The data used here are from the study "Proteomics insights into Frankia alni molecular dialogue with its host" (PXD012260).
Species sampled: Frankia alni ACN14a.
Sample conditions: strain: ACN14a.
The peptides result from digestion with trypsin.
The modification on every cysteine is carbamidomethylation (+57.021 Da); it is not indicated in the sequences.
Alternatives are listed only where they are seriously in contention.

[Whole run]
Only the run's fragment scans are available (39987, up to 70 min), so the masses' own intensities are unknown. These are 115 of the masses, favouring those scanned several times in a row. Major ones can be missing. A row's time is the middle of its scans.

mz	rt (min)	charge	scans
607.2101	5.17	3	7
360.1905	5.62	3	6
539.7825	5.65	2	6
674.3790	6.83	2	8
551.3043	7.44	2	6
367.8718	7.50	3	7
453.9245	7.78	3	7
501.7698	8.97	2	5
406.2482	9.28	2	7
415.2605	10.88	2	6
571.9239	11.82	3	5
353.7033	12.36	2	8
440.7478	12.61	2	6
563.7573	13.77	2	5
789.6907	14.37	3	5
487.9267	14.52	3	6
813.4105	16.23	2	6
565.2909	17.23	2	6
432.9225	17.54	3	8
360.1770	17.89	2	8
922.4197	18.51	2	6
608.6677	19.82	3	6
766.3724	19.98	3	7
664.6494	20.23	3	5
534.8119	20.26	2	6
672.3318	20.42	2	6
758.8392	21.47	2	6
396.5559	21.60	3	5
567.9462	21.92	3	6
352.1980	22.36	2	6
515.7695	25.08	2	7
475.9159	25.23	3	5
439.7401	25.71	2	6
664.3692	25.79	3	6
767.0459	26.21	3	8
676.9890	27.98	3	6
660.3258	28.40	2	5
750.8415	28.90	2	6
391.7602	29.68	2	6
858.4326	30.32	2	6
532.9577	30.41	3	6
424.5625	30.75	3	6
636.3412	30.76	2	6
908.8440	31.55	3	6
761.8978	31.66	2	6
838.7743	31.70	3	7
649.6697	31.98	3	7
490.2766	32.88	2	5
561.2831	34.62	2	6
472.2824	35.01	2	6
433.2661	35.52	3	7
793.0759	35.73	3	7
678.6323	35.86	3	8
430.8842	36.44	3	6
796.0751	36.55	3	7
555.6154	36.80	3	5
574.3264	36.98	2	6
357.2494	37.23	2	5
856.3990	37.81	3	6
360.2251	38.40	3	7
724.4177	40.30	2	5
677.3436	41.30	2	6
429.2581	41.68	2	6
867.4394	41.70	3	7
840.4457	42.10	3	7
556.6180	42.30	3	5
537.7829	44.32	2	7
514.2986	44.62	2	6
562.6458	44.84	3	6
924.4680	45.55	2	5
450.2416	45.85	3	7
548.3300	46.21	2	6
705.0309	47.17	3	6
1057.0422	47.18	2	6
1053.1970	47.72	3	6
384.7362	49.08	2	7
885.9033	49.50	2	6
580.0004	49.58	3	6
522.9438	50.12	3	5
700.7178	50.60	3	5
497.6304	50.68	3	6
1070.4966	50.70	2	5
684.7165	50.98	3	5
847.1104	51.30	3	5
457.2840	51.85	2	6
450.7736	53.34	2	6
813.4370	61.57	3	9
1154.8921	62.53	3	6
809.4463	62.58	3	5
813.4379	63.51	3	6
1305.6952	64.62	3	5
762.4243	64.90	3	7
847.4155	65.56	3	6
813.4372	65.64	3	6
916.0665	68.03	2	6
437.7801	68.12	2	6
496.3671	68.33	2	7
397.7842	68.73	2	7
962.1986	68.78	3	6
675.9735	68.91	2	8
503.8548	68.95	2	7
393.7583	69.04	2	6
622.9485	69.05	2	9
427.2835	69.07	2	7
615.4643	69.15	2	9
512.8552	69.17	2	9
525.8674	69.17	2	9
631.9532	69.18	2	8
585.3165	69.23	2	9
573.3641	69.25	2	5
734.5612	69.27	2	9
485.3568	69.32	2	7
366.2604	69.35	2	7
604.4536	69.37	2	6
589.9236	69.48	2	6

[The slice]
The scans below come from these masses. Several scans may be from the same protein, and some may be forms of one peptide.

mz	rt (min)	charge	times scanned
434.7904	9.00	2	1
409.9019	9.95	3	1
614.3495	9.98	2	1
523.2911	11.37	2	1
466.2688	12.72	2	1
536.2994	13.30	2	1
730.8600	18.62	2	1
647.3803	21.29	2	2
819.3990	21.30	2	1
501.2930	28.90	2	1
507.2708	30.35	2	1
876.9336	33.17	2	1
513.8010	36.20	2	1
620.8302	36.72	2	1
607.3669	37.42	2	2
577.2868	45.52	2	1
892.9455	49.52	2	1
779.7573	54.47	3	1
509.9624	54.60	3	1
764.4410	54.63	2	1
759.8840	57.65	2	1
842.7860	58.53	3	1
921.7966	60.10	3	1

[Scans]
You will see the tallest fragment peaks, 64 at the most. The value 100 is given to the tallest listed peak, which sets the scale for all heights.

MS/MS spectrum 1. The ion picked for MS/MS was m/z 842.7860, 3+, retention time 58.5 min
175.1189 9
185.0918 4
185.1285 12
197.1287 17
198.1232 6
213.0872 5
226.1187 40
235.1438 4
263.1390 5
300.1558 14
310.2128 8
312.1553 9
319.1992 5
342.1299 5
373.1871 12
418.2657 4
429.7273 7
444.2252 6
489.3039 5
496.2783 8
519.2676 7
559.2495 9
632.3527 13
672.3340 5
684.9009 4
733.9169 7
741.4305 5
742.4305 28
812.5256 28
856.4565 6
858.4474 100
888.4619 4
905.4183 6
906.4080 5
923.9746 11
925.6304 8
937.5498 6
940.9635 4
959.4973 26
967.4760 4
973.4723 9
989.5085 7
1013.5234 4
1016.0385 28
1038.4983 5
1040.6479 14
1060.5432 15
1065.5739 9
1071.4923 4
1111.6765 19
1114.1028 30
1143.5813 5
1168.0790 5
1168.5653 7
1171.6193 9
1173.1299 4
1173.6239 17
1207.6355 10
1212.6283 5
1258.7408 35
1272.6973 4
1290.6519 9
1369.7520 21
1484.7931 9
Annotated peaks:
ion	m/z
y1 +R	175.1189
y4 +GTW	519.2676
y5 +L	632.3527
y7 +PE	858.4474
y7^2	429.7273
y8 +D	973.4723
y10 +GI	1143.5813
y11 +F	1290.6519
y15^2	888.4619
y16^2 +A	923.9746
y17^2 +A	959.4973
y18^2 +L	1016.0385
y19^2 +V	1065.5739
y20^2 +P	1114.1028
y21^2 +D	1171.6193
b2 +IA	185.1285
b3 +D	300.1558
b5 +PV	496.2783
int(DP-CO)	185.0918
int(PV)	197.1287
int(DP)	213.0872
int(PVL)	310.2128
int(DPV)	312.1553
int(DPE)	342.1299
Putative peptide: IADPVLAATRLDFGIDPELGTWR
Estimated confidence: high
Source protein: Band 7 domain-containing protein (FRAAL0512, Q0RTB4)

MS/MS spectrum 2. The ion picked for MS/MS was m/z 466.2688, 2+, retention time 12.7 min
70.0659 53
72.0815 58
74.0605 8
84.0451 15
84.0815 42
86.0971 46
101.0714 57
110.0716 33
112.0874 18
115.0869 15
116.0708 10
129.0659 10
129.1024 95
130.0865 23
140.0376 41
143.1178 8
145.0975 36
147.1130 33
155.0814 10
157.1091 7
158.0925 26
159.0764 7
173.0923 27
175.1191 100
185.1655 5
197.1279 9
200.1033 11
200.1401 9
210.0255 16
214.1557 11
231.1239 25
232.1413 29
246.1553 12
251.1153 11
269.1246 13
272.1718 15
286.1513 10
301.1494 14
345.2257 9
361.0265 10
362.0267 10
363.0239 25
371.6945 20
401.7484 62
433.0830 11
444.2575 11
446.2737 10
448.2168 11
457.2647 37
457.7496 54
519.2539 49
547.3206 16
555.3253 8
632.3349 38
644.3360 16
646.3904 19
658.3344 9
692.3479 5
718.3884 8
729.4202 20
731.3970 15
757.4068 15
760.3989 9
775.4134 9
Annotated peaks:
ion	m/z
y1 +R	175.1191
y3 +GL	345.2257
y4 +T	446.2737
y5 +T	547.3206
y6 +V	646.3904
y7^2 +R	401.7484
b2 +ER	286.1513
b6	644.3360
y1-H2O	157.1091
y1-NH3	158.0925
b2-NH3	269.1246
p-H2O^2	457.2647
imm V	72.0815
imm T	74.0605
imm E-H2O	84.0451
imm L/I	86.0971
imm R-NH3	112.0874
Putative peptide: ERVTTGLR
Estimated confidence: high
Source protein: Band 7 domain-containing protein (FRAAL0512, Q0RTB4)
Another precursor seems to contribute: TAQIATDGR (2+, m/z 466.74): b2 173.0923, y2 232.1413, b3 301.1494, y4 448.2168, y5 519.2539, y6 632.3349, y7 760.3989

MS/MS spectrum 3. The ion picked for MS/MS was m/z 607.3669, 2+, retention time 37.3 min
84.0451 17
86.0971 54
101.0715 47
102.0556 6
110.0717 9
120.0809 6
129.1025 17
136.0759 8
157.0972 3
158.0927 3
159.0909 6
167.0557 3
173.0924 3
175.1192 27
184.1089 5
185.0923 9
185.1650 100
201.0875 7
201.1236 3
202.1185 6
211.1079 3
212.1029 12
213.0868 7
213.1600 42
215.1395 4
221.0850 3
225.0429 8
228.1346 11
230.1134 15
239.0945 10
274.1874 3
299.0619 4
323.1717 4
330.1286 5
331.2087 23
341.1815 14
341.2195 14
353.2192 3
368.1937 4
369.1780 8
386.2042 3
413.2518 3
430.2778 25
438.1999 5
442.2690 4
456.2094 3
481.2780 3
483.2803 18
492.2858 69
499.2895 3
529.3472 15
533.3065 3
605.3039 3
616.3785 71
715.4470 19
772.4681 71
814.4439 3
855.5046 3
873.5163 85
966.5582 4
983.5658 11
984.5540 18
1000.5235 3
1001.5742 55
Annotated peaks:
ion	m/z
y1 +R	175.1192
y2 +V	274.1874
y3 +G	331.2087
y4 +V	430.2778
y5 +V	529.3472
y6 +S	616.3785
y7 +V	715.4470
y8 +G	772.4681
y9 +T	873.5163
y10 +Q	1001.5742
b2 +LV	213.1600
b3 +Q	341.2195
b4 +T	442.2690
b5 +G	499.2895
y1-NH3	158.0927
y4-NH3	413.2518
y9-H2O	855.5046
y10-H2O	983.5658
y10-NH3	984.5540
y10-H2O^2	492.2858
b5-H2O	481.2780
a2	185.1650
int(GV-CO)	129.1025
int(GV)	157.0972
int(QT-CO)	202.1185
int(QT-H2O)	212.1029
int(VQ)	228.1346
int(QT)	230.1134
int(VQTG)	386.2042
imm Q-NH3	84.0451
imm L/I	86.0971
imm Q	101.0715
Putative peptide: LVQTGVSVVGVR
Estimated confidence: high
Source protein: Band 7 domain-containing protein (FRAAL0512, Q0RTB4)

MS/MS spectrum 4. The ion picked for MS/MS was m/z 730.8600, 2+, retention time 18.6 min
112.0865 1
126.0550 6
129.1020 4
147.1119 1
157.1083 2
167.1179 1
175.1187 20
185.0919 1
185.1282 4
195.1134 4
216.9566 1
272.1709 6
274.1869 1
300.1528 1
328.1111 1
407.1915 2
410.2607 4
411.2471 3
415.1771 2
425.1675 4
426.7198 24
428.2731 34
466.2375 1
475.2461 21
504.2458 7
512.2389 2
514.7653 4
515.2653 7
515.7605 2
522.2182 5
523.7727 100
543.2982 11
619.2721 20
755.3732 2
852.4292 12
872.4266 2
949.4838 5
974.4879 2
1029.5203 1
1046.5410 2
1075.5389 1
Annotated peaks:
ion	m/z
y1 +R	175.1187
y3 +PR	428.2731
y4 +D	543.2982
y6 +PD	755.3732
y7 +P	852.4292
y7^2	426.7198
y8 +P	949.4838
y8^2	475.2461
y9 +P	1046.5410
y9^2	523.7727
b2 +LA	185.1282
b3 +D	300.1528
b4 +D	415.1771
b5 +P	512.2389
y1-H2O	157.1083
y3-H2O	410.2607
y3-NH3	411.2471
y8-H2O^2	466.2375
y9-NH3	1029.5203
y9-H2O^2	514.7653
y9-NH3^2	515.2653
b2-H2O	167.1179
int(PP)	195.1134
int(DDP)	328.1111
int(DPPP)	407.1915
int(DDPP)	425.1675
int(PPPPD)	504.2458
int(PPPDD)	522.2182
int(PPPPDD)	619.2721
imm R-NH3	112.0865
Putative peptide: LADDPPPPDDPRR
Estimated confidence: high
Source protein: Acetyltransferase (FRAAL1305, Q0RR56)

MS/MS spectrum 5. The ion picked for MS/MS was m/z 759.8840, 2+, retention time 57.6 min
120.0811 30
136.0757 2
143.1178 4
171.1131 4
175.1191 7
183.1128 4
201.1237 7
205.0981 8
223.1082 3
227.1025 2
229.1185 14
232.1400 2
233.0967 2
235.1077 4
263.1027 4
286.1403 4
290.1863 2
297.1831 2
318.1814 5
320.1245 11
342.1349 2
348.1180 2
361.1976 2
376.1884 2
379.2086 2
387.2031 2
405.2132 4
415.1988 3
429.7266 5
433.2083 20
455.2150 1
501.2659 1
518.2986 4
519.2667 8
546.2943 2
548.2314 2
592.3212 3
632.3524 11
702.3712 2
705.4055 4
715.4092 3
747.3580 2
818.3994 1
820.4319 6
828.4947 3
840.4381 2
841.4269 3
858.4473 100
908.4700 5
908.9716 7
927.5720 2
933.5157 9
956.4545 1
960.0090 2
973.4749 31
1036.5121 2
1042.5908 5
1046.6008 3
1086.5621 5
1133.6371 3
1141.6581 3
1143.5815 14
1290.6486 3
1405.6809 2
Compared with scan 1, this peptide measures about 1007.58 Da lighter. Shared peaks include scan 1's y1, y4, y5, y7, y7^2, y8, y10 and y11.
Annotated peaks:
ion	m/z
y1 +R	175.1191
y2 +W	361.1976
y4 +GT	519.2667
y5 +L	632.3524
y7 +PE	858.4473
y7^2	429.7266
y8 +D	973.4749
y9 +I	1086.5621
y10 +G	1143.5815
y11 +F	1290.6486
y12 +D	1405.6809
b2 +LD	229.1185
b3 +F	376.1884
b4 +G	433.2083
b5 +I	546.2943
y7-H2O	840.4381
y7-NH3	841.4269
y8-NH3	956.4545
b4-H2O	415.1988
a2	201.1237
a4	405.2132
a5	518.2986
int(GI-CO)	143.1178
int(GI)	171.1131
int(FG)	205.0981
int(PE)	227.1025
int(DF-CO)	235.1077
int(DF)	263.1027
int(GID)	286.1403
int(FGI)	318.1814
int(DFG)	320.1245
int(IDPE)	455.2150
imm F	120.0811
Putative peptide: LDFGIDPELGTWR
Estimated confidence: high
Source protein: Band 7 domain-containing protein (FRAAL0512, Q0RTB4)

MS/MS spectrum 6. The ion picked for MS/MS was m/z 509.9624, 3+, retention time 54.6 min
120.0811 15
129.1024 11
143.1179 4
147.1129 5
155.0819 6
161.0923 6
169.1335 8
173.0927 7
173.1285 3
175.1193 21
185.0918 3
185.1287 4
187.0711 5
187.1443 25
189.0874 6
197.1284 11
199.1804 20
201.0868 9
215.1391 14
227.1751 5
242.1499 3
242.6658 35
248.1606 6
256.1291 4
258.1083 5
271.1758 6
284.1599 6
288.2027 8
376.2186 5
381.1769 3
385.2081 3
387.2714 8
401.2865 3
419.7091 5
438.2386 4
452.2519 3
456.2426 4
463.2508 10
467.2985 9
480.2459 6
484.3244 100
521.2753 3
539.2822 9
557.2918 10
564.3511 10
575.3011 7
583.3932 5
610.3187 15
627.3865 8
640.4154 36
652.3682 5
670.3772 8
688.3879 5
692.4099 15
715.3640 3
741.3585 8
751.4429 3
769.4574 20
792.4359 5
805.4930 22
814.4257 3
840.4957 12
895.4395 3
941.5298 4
Annotated peaks:
ion	m/z
y1 +R	175.1193
y2 +I	288.2027
y3 +V	387.2714
y4 +P	484.3244
y4^2	242.6658
y5 +V	583.3932
y6 +G	640.4154
y7 +E	769.4574
y8 +A	840.4957
b2 +TS	189.0874
b6	575.3011
b7 +L	688.3879
y2-NH3	271.1758
y4-NH3	467.2985
y7-H2O	751.4429
b3-H2O	284.1599
b4-H2O	385.2081
b6-H2O	557.2918
b7-H2O	670.3772
a2	161.0923
int(TA-H2O)	155.0819
int(VP-CO)	169.1335
int(TA)	173.0927
int(AL)	185.1287
int(EG)	187.0711
int(LT-CO)	187.1443
int(VP)	197.1284
int(AE)	201.0868
int(LT)	215.1391
int(AEG)	258.1083
Putative peptide: TSLTTALAEGVPVIR
Estimated confidence: high
Source protein: Band 7 domain-containing protein (FRAAL0512, Q0RTB4)

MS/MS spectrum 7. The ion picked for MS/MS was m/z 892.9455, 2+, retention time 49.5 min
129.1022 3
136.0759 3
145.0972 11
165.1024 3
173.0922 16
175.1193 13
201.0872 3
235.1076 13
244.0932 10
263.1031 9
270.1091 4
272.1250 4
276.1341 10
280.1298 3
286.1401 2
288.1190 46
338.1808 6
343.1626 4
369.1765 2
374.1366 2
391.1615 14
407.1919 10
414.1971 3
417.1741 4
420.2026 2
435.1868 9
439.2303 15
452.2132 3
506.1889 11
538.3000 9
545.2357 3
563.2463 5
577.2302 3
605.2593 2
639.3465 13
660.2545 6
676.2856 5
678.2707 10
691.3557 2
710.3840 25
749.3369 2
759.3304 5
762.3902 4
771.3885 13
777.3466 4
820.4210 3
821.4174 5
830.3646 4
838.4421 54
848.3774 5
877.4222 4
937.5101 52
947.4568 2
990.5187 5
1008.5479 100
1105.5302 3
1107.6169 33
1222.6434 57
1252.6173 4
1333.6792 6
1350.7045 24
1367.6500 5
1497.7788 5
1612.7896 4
Annotated peaks:
ion	m/z
y1 +R	175.1193
y2 +Y	338.1808
y3 +T	439.2303
y4 +V	538.3000
y5 +T	639.3465
y6 +A	710.3840
y7 +Q	838.4421
y8 +V	937.5101
y9 +A	1008.5479
y10 +V	1107.6169
y11 +D	1222.6434
y12 +Q	1350.7045
y13 +F	1497.7788
y14 +D	1612.7896
b2 +TA	173.0922
b3 +D	288.1190
b4 +F	435.1868
b5 +Q	563.2463
b6 +D	678.2707
b7 +V	777.3466
b8 +A	848.3774
y7-NH3	821.4174
y12-NH3	1333.6792
b3-H2O	270.1091
b4-H2O	417.1741
b5-H2O	545.2357
b7-H2O	759.3304
b8-H2O	830.3646
a2	145.0972
a4	407.1919
int(DF-CO)	235.1076
int(QD)	244.0932
int(DF)	263.1031
int(FQ)	276.1341
int(DVA)	286.1401
int(QDV)	343.1626
int(DFQ)	391.1615
int(QDVA)	414.1971
int(DFQD)	506.1889
imm Y	136.0759
Putative peptide: TADFQDVAVQATVTYR
Estimated confidence: high
Source protein: Band 7 domain-containing protein (FRAAL0512, Q0RTB4)

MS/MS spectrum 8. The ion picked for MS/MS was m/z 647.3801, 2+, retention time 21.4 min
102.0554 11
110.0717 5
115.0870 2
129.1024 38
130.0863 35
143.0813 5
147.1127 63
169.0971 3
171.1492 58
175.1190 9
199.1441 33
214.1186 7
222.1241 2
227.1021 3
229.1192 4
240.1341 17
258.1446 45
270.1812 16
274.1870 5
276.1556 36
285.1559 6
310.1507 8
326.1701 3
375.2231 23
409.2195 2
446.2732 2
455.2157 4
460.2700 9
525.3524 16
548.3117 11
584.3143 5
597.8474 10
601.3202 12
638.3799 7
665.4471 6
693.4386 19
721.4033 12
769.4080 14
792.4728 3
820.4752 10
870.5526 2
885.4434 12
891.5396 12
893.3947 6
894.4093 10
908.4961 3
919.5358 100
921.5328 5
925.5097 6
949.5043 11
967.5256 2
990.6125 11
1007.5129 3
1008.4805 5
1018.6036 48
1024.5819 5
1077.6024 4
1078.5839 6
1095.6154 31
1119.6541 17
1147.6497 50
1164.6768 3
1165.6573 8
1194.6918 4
Annotated peaks:
ion	m/z
y1 +K	147.1127
y2 +E	276.1556
y3 +V	375.2231
y5 +PE	601.3202
y7 +PA	769.4080
y8 +R	925.5097
y9 +V	1024.5819
y10 +A	1095.6154
y10^2	548.3117
y11 +V	1194.6918
y11^2	597.8474
b2 +VV	199.1441
b3 +A	270.1812
b5 +VR	525.3524
b7 +PA	693.4386
b9 +PE	919.5358
b9^2	460.2700
b10 +V	1018.6036
b11 +E	1147.6497
y1-H2O	129.1024
y1-NH3	130.0863
y2-H2O	258.1446
y10-H2O	1077.6024
y10-NH3	1078.5839
a2	171.1492
a7	665.4471
a9	891.5396
a10	990.6125
a11	1119.6541
p-H2O^2	638.3799
int(PA)	169.0971
int(PE)	227.1021
int(EV)	229.1192
int(PEV)	326.1701
int(PEVE)	455.2157
imm E	102.0554
Putative peptide: VVAVRPAPEVEK
Estimated confidence: high
Source protein: Band 7 domain-containing protein (FRAAL0512, Q0RTB4)

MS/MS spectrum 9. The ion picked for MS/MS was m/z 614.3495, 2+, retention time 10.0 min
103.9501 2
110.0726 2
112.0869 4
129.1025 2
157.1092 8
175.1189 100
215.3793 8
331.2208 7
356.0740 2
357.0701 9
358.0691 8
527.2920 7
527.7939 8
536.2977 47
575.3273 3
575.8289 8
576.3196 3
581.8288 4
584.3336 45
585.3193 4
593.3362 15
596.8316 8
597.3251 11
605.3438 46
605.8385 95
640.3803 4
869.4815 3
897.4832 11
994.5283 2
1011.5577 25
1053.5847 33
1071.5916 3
Annotated peaks:
ion	m/z
y1 +R	175.1189
y2 +R	331.2208
y9	1071.5916
y9^2	536.2977
b6	640.3803
b8 +QE	897.4832
b9 +R	1053.5847
b9^2	527.2920
y1-H2O	157.1092
y9-NH3^2	527.7939
a8	869.4815
p-H2O^2	605.3438
p-NH3^2	605.8385
imm R-NH3	112.0869
Putative peptide: RALAVEQERR
Estimated confidence: fairly high
Source protein: Band 7 domain-containing protein (FRAAL0512, Q0RTB4)

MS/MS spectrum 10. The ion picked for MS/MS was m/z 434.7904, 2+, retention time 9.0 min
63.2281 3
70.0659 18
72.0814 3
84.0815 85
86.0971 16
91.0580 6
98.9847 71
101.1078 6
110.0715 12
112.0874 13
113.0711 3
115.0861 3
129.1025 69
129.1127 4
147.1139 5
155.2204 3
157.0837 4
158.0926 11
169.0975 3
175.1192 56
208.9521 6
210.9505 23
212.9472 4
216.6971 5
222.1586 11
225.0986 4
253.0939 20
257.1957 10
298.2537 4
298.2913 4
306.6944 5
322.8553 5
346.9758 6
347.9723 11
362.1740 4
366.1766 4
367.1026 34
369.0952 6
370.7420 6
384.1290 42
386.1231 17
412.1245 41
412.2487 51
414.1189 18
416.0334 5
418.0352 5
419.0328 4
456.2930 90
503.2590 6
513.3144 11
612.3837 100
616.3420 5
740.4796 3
Annotated peaks:
ion	m/z
y1 +R	175.1192
y5	612.3837
y5^2	306.6944
y6 +K	740.4796
y6^2	370.7420
b2 +KK	257.1957
y1-NH3	158.0926
a1	101.1078
imm P	70.0659
imm K-NH3	84.0815
imm L/I	86.0971
imm R-NH3	112.0874
imm R	129.1127
Putative peptide: KKPNILR
Estimated confidence: fairly high
Source protein: Small ribosomal subunit protein bS18A (rpsR1, Q0RTD6)

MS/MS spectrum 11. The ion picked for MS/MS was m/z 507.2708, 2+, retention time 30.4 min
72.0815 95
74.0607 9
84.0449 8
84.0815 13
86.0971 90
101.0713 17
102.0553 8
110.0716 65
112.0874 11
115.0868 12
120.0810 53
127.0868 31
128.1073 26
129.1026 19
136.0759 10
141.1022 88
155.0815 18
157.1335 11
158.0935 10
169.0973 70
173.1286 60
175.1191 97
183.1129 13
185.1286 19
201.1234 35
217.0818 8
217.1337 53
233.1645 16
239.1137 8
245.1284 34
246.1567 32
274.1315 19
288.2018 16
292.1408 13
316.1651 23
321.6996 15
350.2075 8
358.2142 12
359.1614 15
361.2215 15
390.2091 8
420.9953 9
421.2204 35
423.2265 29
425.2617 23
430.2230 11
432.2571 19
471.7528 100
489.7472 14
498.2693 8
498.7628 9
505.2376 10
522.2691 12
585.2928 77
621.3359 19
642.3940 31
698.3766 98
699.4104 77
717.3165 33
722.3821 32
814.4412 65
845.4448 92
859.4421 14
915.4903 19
Annotated peaks:
ion	m/z
y1 +R	175.1191
y2 +L	288.2018
y3 +H	425.2617
y4 +C	585.2928
y5 +L	698.3766
y6 +F	845.4448
y6^2	423.2265
y7^2 +P	471.7528
b2 +AP	169.0973
b3 +F	316.1651
y1-NH3	158.0935
a2	141.1022
p-H2O^2	498.2693
p-NH3^2	498.7628
int(PF-CO)	217.1337
int(PF)	245.1284
int(PFL)	358.2142
imm L/I	86.0971
imm H	110.0716
imm R-NH3	112.0874
imm F	120.0810
Putative peptide: APFLCHLR
Estimated confidence: high
Source protein: Band 7 domain-containing protein (FRAAL0512, Q0RTB4)
Another precursor seems to contribute: VTDGPLASVR (2+, m/z 507.78): b2 201.1234, y3 361.2215, y4 432.2571, y6 642.3940, y7 699.4104, y8 814.4412, y9 915.4903

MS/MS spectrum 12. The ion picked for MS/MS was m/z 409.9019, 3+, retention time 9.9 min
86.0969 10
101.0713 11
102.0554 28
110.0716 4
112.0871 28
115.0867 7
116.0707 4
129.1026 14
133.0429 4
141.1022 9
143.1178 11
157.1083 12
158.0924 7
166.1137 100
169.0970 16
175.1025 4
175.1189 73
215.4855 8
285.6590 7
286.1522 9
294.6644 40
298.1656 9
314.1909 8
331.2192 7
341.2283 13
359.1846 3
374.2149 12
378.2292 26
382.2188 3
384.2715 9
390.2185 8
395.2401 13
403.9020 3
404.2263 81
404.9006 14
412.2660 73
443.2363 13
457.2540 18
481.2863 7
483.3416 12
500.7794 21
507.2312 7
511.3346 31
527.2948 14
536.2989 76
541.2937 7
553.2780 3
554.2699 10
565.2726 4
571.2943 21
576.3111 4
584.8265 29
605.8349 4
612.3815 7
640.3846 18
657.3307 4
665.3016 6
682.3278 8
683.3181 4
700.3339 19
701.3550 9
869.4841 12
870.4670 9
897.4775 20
Same neutral mass as scan 9, at another charge and at about the same time. Recurring here: scan 9's b8, b9^2, y1, y2 and y9^2.
Annotated peaks:
ion	m/z
y1 +R	175.1189
y2 +R	331.2192
y2^2	166.1137
y4^2 +QE	294.6644
y5^2 +E	359.1846
y8^2 +LAV	500.7794
y9^2 +A	536.2989
b3 +RAL	341.2283
b4 +A	412.2660
b5 +V	511.3346
b8 +EQE	897.4775
b9^2 +R	527.2948
y1-H2O	157.1083
y1-NH3	158.0924
y2-NH3	314.1909
y3-NH3	443.2363
y4-NH3	571.2943
y4-H2O^2	285.6590
y4-NH3^2	286.1522
y5-NH3	700.3339
b4-NH3	395.2401
a4	384.2715
a5	483.3416
a8	869.4841
p-H2O^3	403.9020
p-NH3^3	404.2263
imm L/I	86.0969
imm Q	101.0713
imm E	102.0554
imm R-NH3	112.0871
Putative peptide: RALAVEQERR
Estimated confidence: high
Source protein: Band 7 domain-containing protein (FRAAL0512, Q0RTB4)

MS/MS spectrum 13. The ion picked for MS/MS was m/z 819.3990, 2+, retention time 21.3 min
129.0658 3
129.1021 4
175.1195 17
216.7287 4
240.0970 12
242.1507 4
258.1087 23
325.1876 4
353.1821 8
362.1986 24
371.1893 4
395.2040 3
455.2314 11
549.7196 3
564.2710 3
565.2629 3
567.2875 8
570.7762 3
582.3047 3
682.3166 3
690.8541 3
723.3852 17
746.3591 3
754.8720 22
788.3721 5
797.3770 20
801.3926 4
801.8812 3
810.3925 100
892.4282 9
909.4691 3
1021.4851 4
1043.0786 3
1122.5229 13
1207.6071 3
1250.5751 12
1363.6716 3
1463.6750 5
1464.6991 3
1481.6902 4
Annotated peaks:
ion	m/z
y1 +R	175.1195
y3 +YG	395.2040
y5 +AT	567.2875
y6 +R	723.3852
y8^2 +AD	455.2314
y12^2	690.8541
y13^2 +Q	754.8720
b2 +EQ	258.1087
b3 +I	371.1893
b13	1463.6750
y8-NH3	892.4282
y9-NH3	1021.4851
y10-NH3	1122.5229
y11-NH3	1250.5751
y12-NH3	1363.6716
y13-NH3^2	746.3591
b2-H2O	240.0970
b3-H2O	353.1821
p-H2O^2	810.3925
int(QI)	242.1507
Putative peptide: EQIQTEADRATYGR
Estimated confidence: high
Source protein: Band 7 domain-containing protein (FRAAL0512, Q0RTB4)

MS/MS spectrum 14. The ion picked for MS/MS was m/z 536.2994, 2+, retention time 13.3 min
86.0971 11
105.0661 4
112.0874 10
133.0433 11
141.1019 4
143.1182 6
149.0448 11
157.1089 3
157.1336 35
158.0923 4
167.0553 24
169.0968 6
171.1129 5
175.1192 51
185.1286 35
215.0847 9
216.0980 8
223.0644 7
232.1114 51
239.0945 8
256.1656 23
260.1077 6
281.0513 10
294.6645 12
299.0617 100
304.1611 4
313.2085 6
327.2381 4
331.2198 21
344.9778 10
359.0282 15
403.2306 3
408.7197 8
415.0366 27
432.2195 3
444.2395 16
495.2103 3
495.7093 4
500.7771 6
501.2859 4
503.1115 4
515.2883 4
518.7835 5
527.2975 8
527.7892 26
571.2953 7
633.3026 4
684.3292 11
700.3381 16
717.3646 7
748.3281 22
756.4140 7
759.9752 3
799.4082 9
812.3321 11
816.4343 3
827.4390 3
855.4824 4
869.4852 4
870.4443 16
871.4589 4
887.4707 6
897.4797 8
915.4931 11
Compared with scan 12, the neutral mass is about 156.10 Da lighter. The peaks in common include scan 12's y1, y2, y4^2 and y8^2. Moved by the same mass: scan 12's b3 to 185.1286 (b2 here), b4 to 256.1656 (b3 here).
Annotated peaks:
ion	m/z
y1 +R	175.1192
y2 +R	331.2198
y4^2 +QE	294.6645
y5 +E	717.3646
y6 +V	816.4343
y6^2	408.7197
y7 +A	887.4707
y7^2	444.2395
y8^2 +L	500.7771
b2 +AL	185.1286
b3 +A	256.1656
b8	897.4797
y1-H2O	157.1089
y1-NH3	158.0923
y2-H2O	313.2085
y4-NH3	571.2953
y5-NH3	700.3381
y6-NH3	799.4082
y7-NH3	870.4443
a2	157.1336
a8	869.4852
p-H2O^2	527.2975
p-NH3^2	527.7892
int(AV-CO)	143.1182
int(AV)	171.1129
imm L/I	86.0971
imm R-NH3	112.0874
Putative peptide: ALAVEQERR
Estimated confidence: high
Source protein: Band 7 domain-containing protein (FRAAL0512, Q0RTB4)

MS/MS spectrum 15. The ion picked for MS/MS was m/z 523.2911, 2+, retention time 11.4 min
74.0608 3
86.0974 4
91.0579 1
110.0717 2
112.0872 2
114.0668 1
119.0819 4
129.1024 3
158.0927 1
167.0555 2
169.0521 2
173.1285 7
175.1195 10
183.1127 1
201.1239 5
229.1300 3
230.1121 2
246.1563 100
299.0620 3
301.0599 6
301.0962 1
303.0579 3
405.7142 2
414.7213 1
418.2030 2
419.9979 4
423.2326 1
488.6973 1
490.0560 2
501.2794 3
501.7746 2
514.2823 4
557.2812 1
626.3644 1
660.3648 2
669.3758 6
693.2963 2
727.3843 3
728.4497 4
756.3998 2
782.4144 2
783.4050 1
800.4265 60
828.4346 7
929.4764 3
Annotated peaks:
ion	m/z
y1 +R	175.1195
y2 +A	246.1563
y4 +GD	418.2030
y8^2	423.2326
b2 +VT	201.1239
b8	800.4265
y1-NH3	158.0927
y2-NH3	229.1300
y5-NH3	557.2812
y6-H2O	669.3758
y7-NH3	727.3843
y8-NH3	828.4346
y8-NH3^2	414.7213
y9-NH3	929.4764
b2-H2O	183.1127
b8-H2O	782.4144
b8-NH3	783.4050
a2	173.1285
p-H2O^2	514.2823
imm T	74.0608
imm L/I	86.0974
imm R-NH3	112.0872
Putative peptide: VTTGLRGDAR
Estimated confidence: medium
Source protein: Band 7 domain-containing protein (FRAAL0512, Q0RTB4), if the peptide is right

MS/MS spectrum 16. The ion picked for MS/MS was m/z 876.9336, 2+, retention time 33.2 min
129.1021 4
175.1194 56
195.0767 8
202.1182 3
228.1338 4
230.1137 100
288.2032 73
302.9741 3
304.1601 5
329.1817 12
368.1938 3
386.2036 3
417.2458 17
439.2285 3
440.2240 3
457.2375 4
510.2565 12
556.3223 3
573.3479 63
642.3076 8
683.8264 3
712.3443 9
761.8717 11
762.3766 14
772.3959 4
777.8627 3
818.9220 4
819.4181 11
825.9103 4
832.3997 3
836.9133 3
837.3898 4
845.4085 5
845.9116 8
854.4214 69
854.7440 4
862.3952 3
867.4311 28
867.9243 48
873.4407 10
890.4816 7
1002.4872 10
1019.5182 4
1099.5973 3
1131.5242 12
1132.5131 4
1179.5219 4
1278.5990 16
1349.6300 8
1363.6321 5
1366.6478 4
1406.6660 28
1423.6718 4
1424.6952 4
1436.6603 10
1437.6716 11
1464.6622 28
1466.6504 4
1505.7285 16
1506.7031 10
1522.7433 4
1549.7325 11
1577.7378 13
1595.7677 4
Annotated peaks: none
Putative peptide: not identified
Seems to contain ions of: TQVGAFEETTDRELR (2+, m/z 876.43): y1 175.1194, b2 230.1137, y2 288.2032, b3 329.1817, b4 386.2036, y3 417.2458, b5 457.2375, y4 573.3479, b8 862.3952, y8 1019.5182, b11 1179.5219, y12 1423.6718, b13 1464.6622, y13 1522.7433, b14 1577.7378

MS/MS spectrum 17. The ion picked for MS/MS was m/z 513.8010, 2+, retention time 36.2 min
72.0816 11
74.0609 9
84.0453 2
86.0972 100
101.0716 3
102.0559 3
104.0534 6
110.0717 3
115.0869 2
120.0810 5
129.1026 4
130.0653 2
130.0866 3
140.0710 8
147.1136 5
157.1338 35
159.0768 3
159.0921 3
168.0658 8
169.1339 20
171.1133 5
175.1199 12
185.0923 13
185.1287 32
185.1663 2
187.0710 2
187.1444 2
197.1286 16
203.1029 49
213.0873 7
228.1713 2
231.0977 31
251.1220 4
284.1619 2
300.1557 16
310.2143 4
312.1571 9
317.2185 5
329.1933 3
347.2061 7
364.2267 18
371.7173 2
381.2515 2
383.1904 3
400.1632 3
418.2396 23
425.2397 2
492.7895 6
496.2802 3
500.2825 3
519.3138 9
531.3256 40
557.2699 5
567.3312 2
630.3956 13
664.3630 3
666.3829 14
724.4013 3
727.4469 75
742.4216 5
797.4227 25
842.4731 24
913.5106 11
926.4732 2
Compared with scan 1, this peptide measures about 1499.75 Da lighter. The peaks in common include scan 1's b2, b3, b5 and y1. Shifted by that mass, divided by the ion's charge: that scan's y20^2 to 364.2267 (y7^2 here).
Annotated peaks:
ion	m/z
y1 +R	175.1199
y3 +AT	347.2061
y4 +A	418.2396
y5 +L	531.3256
y6 +V	630.3956
y7 +P	727.4469
y7^2	364.2267
y8 +D	842.4731
y9 +A	913.5106
b2 +IA	185.1287
b3 +D	300.1557
b5 +PV	496.2802
y3-H2O	329.1933
a2	157.1338
int(AD-CO)	159.0768
int(PV-CO)	169.1339
int(DP-CO)	185.0923
int(AD)	187.0710
int(PV)	197.1286
int(DP)	213.0873
int(PVL)	310.2143
int(DPV)	312.1571
int(PVLA)	381.2515
int(ADPV)	383.1904
int(DPVL)	425.2397
imm V	72.0816
imm T	74.0609
imm L/I	86.0972
Putative peptide: IADPVLAATR
Estimated confidence: high
Source protein: Band 7 domain-containing protein (FRAAL0512, Q0RTB4)
Another precursor seems to contribute: TEMFTTGIK (2+, m/z 514.26): y1 147.1136, b2 231.0977, y3 317.2185, y5 519.3138, y6 666.3829, y7 797.4227

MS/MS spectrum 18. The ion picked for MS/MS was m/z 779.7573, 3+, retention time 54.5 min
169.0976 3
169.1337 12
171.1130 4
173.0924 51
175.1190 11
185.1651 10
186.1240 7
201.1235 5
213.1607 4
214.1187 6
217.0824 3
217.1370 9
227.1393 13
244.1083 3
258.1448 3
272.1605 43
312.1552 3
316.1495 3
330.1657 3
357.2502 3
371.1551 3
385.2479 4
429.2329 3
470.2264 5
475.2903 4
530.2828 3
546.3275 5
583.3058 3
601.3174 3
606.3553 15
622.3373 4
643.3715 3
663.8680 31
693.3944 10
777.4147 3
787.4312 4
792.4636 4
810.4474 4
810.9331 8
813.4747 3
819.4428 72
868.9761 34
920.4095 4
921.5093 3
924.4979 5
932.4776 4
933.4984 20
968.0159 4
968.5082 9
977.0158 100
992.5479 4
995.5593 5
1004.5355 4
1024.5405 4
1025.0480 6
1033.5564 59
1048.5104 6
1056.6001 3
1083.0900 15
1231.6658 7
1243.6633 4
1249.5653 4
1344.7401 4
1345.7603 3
Annotated peaks:
ion	m/z
y1 +R	175.1190
y4 +FHA	530.2828
y5 +L	643.3715
y7 +AV	813.4747
y10^2 +REL	606.3553
y11^2 +D	663.8680
y14^2 +PVD	819.4428
y15^2 +V	868.9761
y16^2 +E	933.4984
y17^2 +S	977.0158
y18^2 +I	1033.5564
y19^2 +V	1083.0900
b2 +TA	173.0924
b3 +V	272.1605
b4 +I	385.2479
b6 +SE	601.3174
y14-NH3^2	810.9331
y16-H2O^2	924.4979
y17-H2O^2	968.0159
y17-NH3^2	968.5082
y18-NH3^2	1025.0480
b6-H2O	583.3058
a4	357.2502
int(AV)	171.1130
int(VI-CO)	185.1651
int(IS)	201.1235
int(VI)	213.1607
int(SE)	217.0824
int(PVD)	312.1552
int(SEV)	316.1495
int(ISE)	330.1657
int(VISE)	429.2329
Putative peptide: TAVISEVPVDDRELAVLFHAR
Estimated confidence: high
Source protein: Band 7 domain-containing protein (FRAAL0512, Q0RTB4)
Another precursor seems to contribute: LMDTETLSKDDVAEVFATVQK (3+, m/z 780.73): y4 475.2903, y5 546.3275, y6 693.3944, y7 792.4636, y8 921.5093, y9 992.5479, b11 1249.5653

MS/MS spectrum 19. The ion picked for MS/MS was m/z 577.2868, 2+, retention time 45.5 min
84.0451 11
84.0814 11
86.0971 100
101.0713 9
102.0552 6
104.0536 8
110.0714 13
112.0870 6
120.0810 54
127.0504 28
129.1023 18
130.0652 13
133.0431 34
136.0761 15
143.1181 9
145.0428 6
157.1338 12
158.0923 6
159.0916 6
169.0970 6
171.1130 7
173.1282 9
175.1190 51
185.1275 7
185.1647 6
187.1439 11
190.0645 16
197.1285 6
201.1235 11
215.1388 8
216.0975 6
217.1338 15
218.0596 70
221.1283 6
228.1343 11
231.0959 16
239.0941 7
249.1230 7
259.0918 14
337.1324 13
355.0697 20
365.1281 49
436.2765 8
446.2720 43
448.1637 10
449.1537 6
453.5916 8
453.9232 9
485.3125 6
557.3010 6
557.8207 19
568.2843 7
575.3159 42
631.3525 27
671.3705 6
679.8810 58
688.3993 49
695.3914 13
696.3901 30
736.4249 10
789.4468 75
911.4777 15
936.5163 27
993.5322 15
Annotated peaks:
ion	m/z
y1 +R	175.1190
y4 +GTL	446.2720
y5 +E	575.3159
y6 +L	688.3993
y7 +T	789.4468
y8 +F	936.5163
y9 +G	993.5322
b2 +CG	218.0596
b3 +F	365.1281
y1-NH3	158.0923
y5-H2O	557.3010
y6-NH3	671.3705
b4-H2O	448.1637
a1	133.0431
a2	190.0645
a3	337.1324
p-H2O^2	568.2843
int(TL-CO)	187.1439
int(TL-H2O)	197.1285
int(TL)	215.1388
int(FT-CO)	221.1283
int(FT)	249.1230
imm E-H2O	84.0451
imm L/I	86.0971
imm E	102.0552
imm R-NH3	112.0870
imm F	120.0810
Putative peptide: CGFTLEGTLR
Estimated confidence: high
Source protein: Acetyltransferase (FRAAL1305, Q0RR56)

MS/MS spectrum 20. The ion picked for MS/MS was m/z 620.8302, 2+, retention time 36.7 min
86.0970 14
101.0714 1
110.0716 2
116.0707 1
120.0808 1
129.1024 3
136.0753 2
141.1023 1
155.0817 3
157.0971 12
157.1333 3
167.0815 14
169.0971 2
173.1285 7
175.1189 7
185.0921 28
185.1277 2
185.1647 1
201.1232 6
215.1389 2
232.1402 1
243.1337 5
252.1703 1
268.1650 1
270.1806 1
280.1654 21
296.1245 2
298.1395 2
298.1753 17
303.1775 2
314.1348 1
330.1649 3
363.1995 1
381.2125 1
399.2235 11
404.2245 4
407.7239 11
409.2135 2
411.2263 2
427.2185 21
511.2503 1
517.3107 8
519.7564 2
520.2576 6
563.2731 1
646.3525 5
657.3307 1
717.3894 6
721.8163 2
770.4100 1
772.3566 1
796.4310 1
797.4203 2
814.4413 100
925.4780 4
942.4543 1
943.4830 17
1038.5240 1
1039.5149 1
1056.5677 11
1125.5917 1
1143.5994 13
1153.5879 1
Annotated peaks:
ion	m/z
y1 +R	175.1189
y2 +G	232.1402
y3 +A	303.1775
y4 +T	404.2245
y5 +I	517.3107
y6 +E	646.3525
y7 +A	717.3894
y8 +P	814.4413
y8^2	407.7239
y9 +E	943.4830
y10 +L	1056.5677
y11 +S	1143.5994
b2 +PS	185.0921
b3 +L	298.1753
b4 +E	427.2185
y8-H2O	796.4310
y8-NH3	797.4203
y9-H2O	925.4780
y11-H2O	1125.5917
b2-H2O	167.0815
b3-H2O	280.1654
a2	157.0971
a3	270.1806
a4	399.2235
int(PA-CO)	141.1023
int(PA)	169.0971
int(SL-CO)	173.1285
int(SL)	201.1232
int(IT)	215.1389
int(LE)	243.1337
int(EPA)	298.1395
int(SLE)	330.1649
int(LEPA)	411.2263
imm L/I	86.0970
Putative peptide: PSLEPAEITAGR
Estimated confidence: high
Source protein: Acetyltransferase (FRAAL1305, Q0RR56)

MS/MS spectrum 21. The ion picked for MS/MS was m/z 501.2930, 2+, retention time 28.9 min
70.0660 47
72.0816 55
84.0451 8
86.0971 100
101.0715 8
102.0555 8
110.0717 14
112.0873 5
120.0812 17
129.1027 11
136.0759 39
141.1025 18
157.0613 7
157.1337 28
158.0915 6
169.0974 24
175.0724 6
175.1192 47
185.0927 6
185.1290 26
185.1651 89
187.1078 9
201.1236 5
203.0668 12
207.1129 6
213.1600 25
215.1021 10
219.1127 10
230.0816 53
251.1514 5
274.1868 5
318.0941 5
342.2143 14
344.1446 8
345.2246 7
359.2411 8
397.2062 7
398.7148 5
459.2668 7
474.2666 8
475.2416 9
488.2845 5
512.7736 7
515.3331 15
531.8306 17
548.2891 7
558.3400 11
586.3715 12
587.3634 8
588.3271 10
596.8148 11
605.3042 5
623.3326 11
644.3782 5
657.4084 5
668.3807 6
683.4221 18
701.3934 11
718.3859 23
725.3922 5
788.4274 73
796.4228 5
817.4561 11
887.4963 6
Annotated peaks:
ion	m/z
y1 +R	175.1192
y2 +V	274.1868
y3 +A	345.2246
y4 +E	474.2666
y6 +GI	644.3782
y7 +G	701.3934
y8 +S	788.4274
y9 +V	887.4963
b2 +IV	213.1600
y1-NH3	158.0915
a2	185.1651
int(VS-H2O)	169.0974
int(VS)	187.1078
imm V	72.0816
imm E-H2O	84.0451
imm L/I	86.0971
imm E	102.0555
imm R-NH3	112.0873
Putative peptide: IVSGGIEAVR as its M+1 isotope
Estimated confidence: fairly high
Source protein: Transport protein associated with Fe-S cluster assembly ATP-binding component (sufC, Q0RH32)

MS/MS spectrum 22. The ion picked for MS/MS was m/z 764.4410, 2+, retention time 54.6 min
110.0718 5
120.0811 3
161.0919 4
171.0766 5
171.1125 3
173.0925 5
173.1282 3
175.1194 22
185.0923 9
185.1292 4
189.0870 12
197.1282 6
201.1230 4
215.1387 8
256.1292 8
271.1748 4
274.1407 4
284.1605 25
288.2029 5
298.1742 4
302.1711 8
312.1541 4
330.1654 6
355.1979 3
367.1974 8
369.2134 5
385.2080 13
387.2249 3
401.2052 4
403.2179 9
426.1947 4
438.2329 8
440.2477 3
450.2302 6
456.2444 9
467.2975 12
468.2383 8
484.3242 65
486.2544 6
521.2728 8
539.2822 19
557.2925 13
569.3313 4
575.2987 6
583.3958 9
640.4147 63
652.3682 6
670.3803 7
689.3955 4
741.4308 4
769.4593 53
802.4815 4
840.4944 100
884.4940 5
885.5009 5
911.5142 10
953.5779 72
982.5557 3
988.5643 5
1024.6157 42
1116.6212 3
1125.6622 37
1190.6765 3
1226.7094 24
Same neutral mass as scan 6, in a different charge state and at about the same time. Shared peaks include scan 6's b6, y1, y2, y4, y5, y6, y7 and y8.
Annotated peaks:
ion	m/z
y1 +R	175.1194
y2 +I	288.2029
y4 +PV	484.3242
y5 +V	583.3958
y6 +G	640.4147
y7 +E	769.4593
y8 +A	840.4944
y9 +L	953.5779
y10 +A	1024.6157
y11 +T	1125.6622
y12 +T	1226.7094
b2 +TS	189.0870
b3 +L	302.1711
b4 +T	403.2179
b6 +TA	575.2987
y2-NH3	271.1748
y4-NH3	467.2975
b2-H2O	171.0766
b3-H2O	284.1605
b4-H2O	385.2080
b5-H2O	486.2544
b6-H2O	557.2925
b7-H2O	670.3803
a2	161.0919
int(TA)	173.0925
int(SL-CO)	173.1282
int(AL)	185.1292
int(VP)	197.1282
int(SL)	201.1230
int(LT)	215.1387
int(TTA-H2O)	256.1292
int(TTA)	274.1407
int(LTTA)	387.2249
Putative peptide: TSLTTALAEGVPVIR
Estimated confidence: high
Source protein: Band 7 domain-containing protein (FRAAL0512, Q0RTB4)

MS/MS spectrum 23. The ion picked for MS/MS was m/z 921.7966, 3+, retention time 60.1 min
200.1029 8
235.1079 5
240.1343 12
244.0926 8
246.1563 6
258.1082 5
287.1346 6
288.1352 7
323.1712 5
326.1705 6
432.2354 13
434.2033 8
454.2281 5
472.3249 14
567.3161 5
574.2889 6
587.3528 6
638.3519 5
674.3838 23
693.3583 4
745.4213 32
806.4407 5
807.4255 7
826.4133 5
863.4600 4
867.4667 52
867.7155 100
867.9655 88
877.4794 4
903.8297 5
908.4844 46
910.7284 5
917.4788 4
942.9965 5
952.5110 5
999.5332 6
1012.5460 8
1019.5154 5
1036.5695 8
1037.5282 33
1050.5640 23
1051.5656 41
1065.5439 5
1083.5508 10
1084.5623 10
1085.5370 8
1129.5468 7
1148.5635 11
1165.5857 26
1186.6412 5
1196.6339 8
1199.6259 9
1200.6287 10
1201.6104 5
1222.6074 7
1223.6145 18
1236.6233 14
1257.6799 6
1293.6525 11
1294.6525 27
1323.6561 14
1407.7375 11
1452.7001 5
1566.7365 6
Annotated peaks:
ion	m/z
y2 +AR	246.1563
y4 +LL	472.3249
y5 +D	587.3528
y6 +S	674.3838
y7 +A	745.4213
y8 +Y	908.4844
y9 +E	1037.5282
y10 +Q	1165.5857
y11 +A	1236.6233
y12 +S	1323.6561
y13 +E	1452.7001
y14 +N	1566.7365
b9	952.5110
b10 +M	1083.5508
b11 +I	1196.6339
y9-H2O	1019.5154
y10-NH3	1148.5635
y10-H2O^2	574.2889
b2-H2O	240.1343
b6-H2O	693.3583
b7-H2O	806.4407
b7-NH3	807.4255
b8-H2O	877.4794
b10-H2O	1065.5439
b12-NH3	1293.6525
int(SAQ)	287.1346
int(PLD)	326.1705
int(PLDQ)	454.2281
int(PLDQL)	567.3161
int(PLDQLA)	638.3519
b10+i	1084.5623
b12-NH3+i	1294.6525
Putative peptide: EKPLDQLAGMINESAQEYASDLLAR as its M+1 isotope
Estimated confidence: high
Source protein: Band 7 domain-containing protein (FRAAL0512, Q0RTB4)

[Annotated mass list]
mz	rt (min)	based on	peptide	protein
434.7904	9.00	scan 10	KKPNILR	rpsR1
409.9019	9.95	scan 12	RALAVEQERR	Band 7 domain-containing protein (Q0RTB4)
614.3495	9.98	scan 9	RALAVEQERR	Band 7 domain-containing protein (Q0RTB4)
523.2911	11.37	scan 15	VTTGLRGDAR (uncertain)	Band 7 domain-containing protein (Q0RTB4), if the peptide is right
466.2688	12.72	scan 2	ERVTTGLR	Band 7 domain-containing protein (Q0RTB4)
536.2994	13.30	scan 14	ALAVEQERR	Band 7 domain-containing protein (Q0RTB4)
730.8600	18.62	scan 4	LADDPPPPDDPRR	Acetyltransferase (Q0RR56)
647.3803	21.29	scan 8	VVAVRPAPEVEK	Band 7 domain-containing protein (Q0RTB4)
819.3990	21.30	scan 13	EQIQTEADRATYGR	Band 7 domain-containing protein (Q0RTB4)
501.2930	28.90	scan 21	IVSGGIEAVR as its M+1 isotope	sufC
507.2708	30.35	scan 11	APFLCHLR	Band 7 domain-containing protein (Q0RTB4)
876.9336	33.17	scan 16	unknown	-
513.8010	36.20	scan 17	IADPVLAATR	Band 7 domain-containing protein (Q0RTB4)
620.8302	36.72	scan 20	PSLEPAEITAGR	Acetyltransferase (Q0RR56)
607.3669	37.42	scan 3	LVQTGVSVVGVR	Band 7 domain-containing protein (Q0RTB4)
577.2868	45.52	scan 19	CGFTLEGTLR	Acetyltransferase (Q0RR56)
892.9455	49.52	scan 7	TADFQDVAVQATVTYR	Band 7 domain-containing protein (Q0RTB4)
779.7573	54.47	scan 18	TAVISEVPVDDRELAVLFHAR	Band 7 domain-containing protein (Q0RTB4)
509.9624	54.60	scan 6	TSLTTALAEGVPVIR	Band 7 domain-containing protein (Q0RTB4)
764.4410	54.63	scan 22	TSLTTALAEGVPVIR	Band 7 domain-containing protein (Q0RTB4)
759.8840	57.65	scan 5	LDFGIDPELGTWR	Band 7 domain-containing protein (Q0RTB4)
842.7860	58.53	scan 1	IADPVLAATRLDFGIDPELGTWR	Band 7 domain-containing protein (Q0RTB4)
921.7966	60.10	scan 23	EKPLDQLAGMINESAQEYASDLLAR as its M+1 isotope	Band 7 domain-containing protein (Q0RTB4)

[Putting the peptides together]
- Scans 1, 2, 3, 5, 6, 7, 8, 9, 11, 12, 13, 14, 17, 18, 22 and 23: 14 peptides of Band 7 domain-containing protein (FRAAL0512, Q0RTB4). These scans cover residues 7-14, 44-151, 156-179 and 187-210 of its 346 residues. Scan 15 may belong here too.
- Scans 4, 19 and 20: 3 peptides of Acetyltransferase (FRAAL1305, Q0RR56). These scans cover residues 2-13, 150-159 and 178-190 of its 190 residues.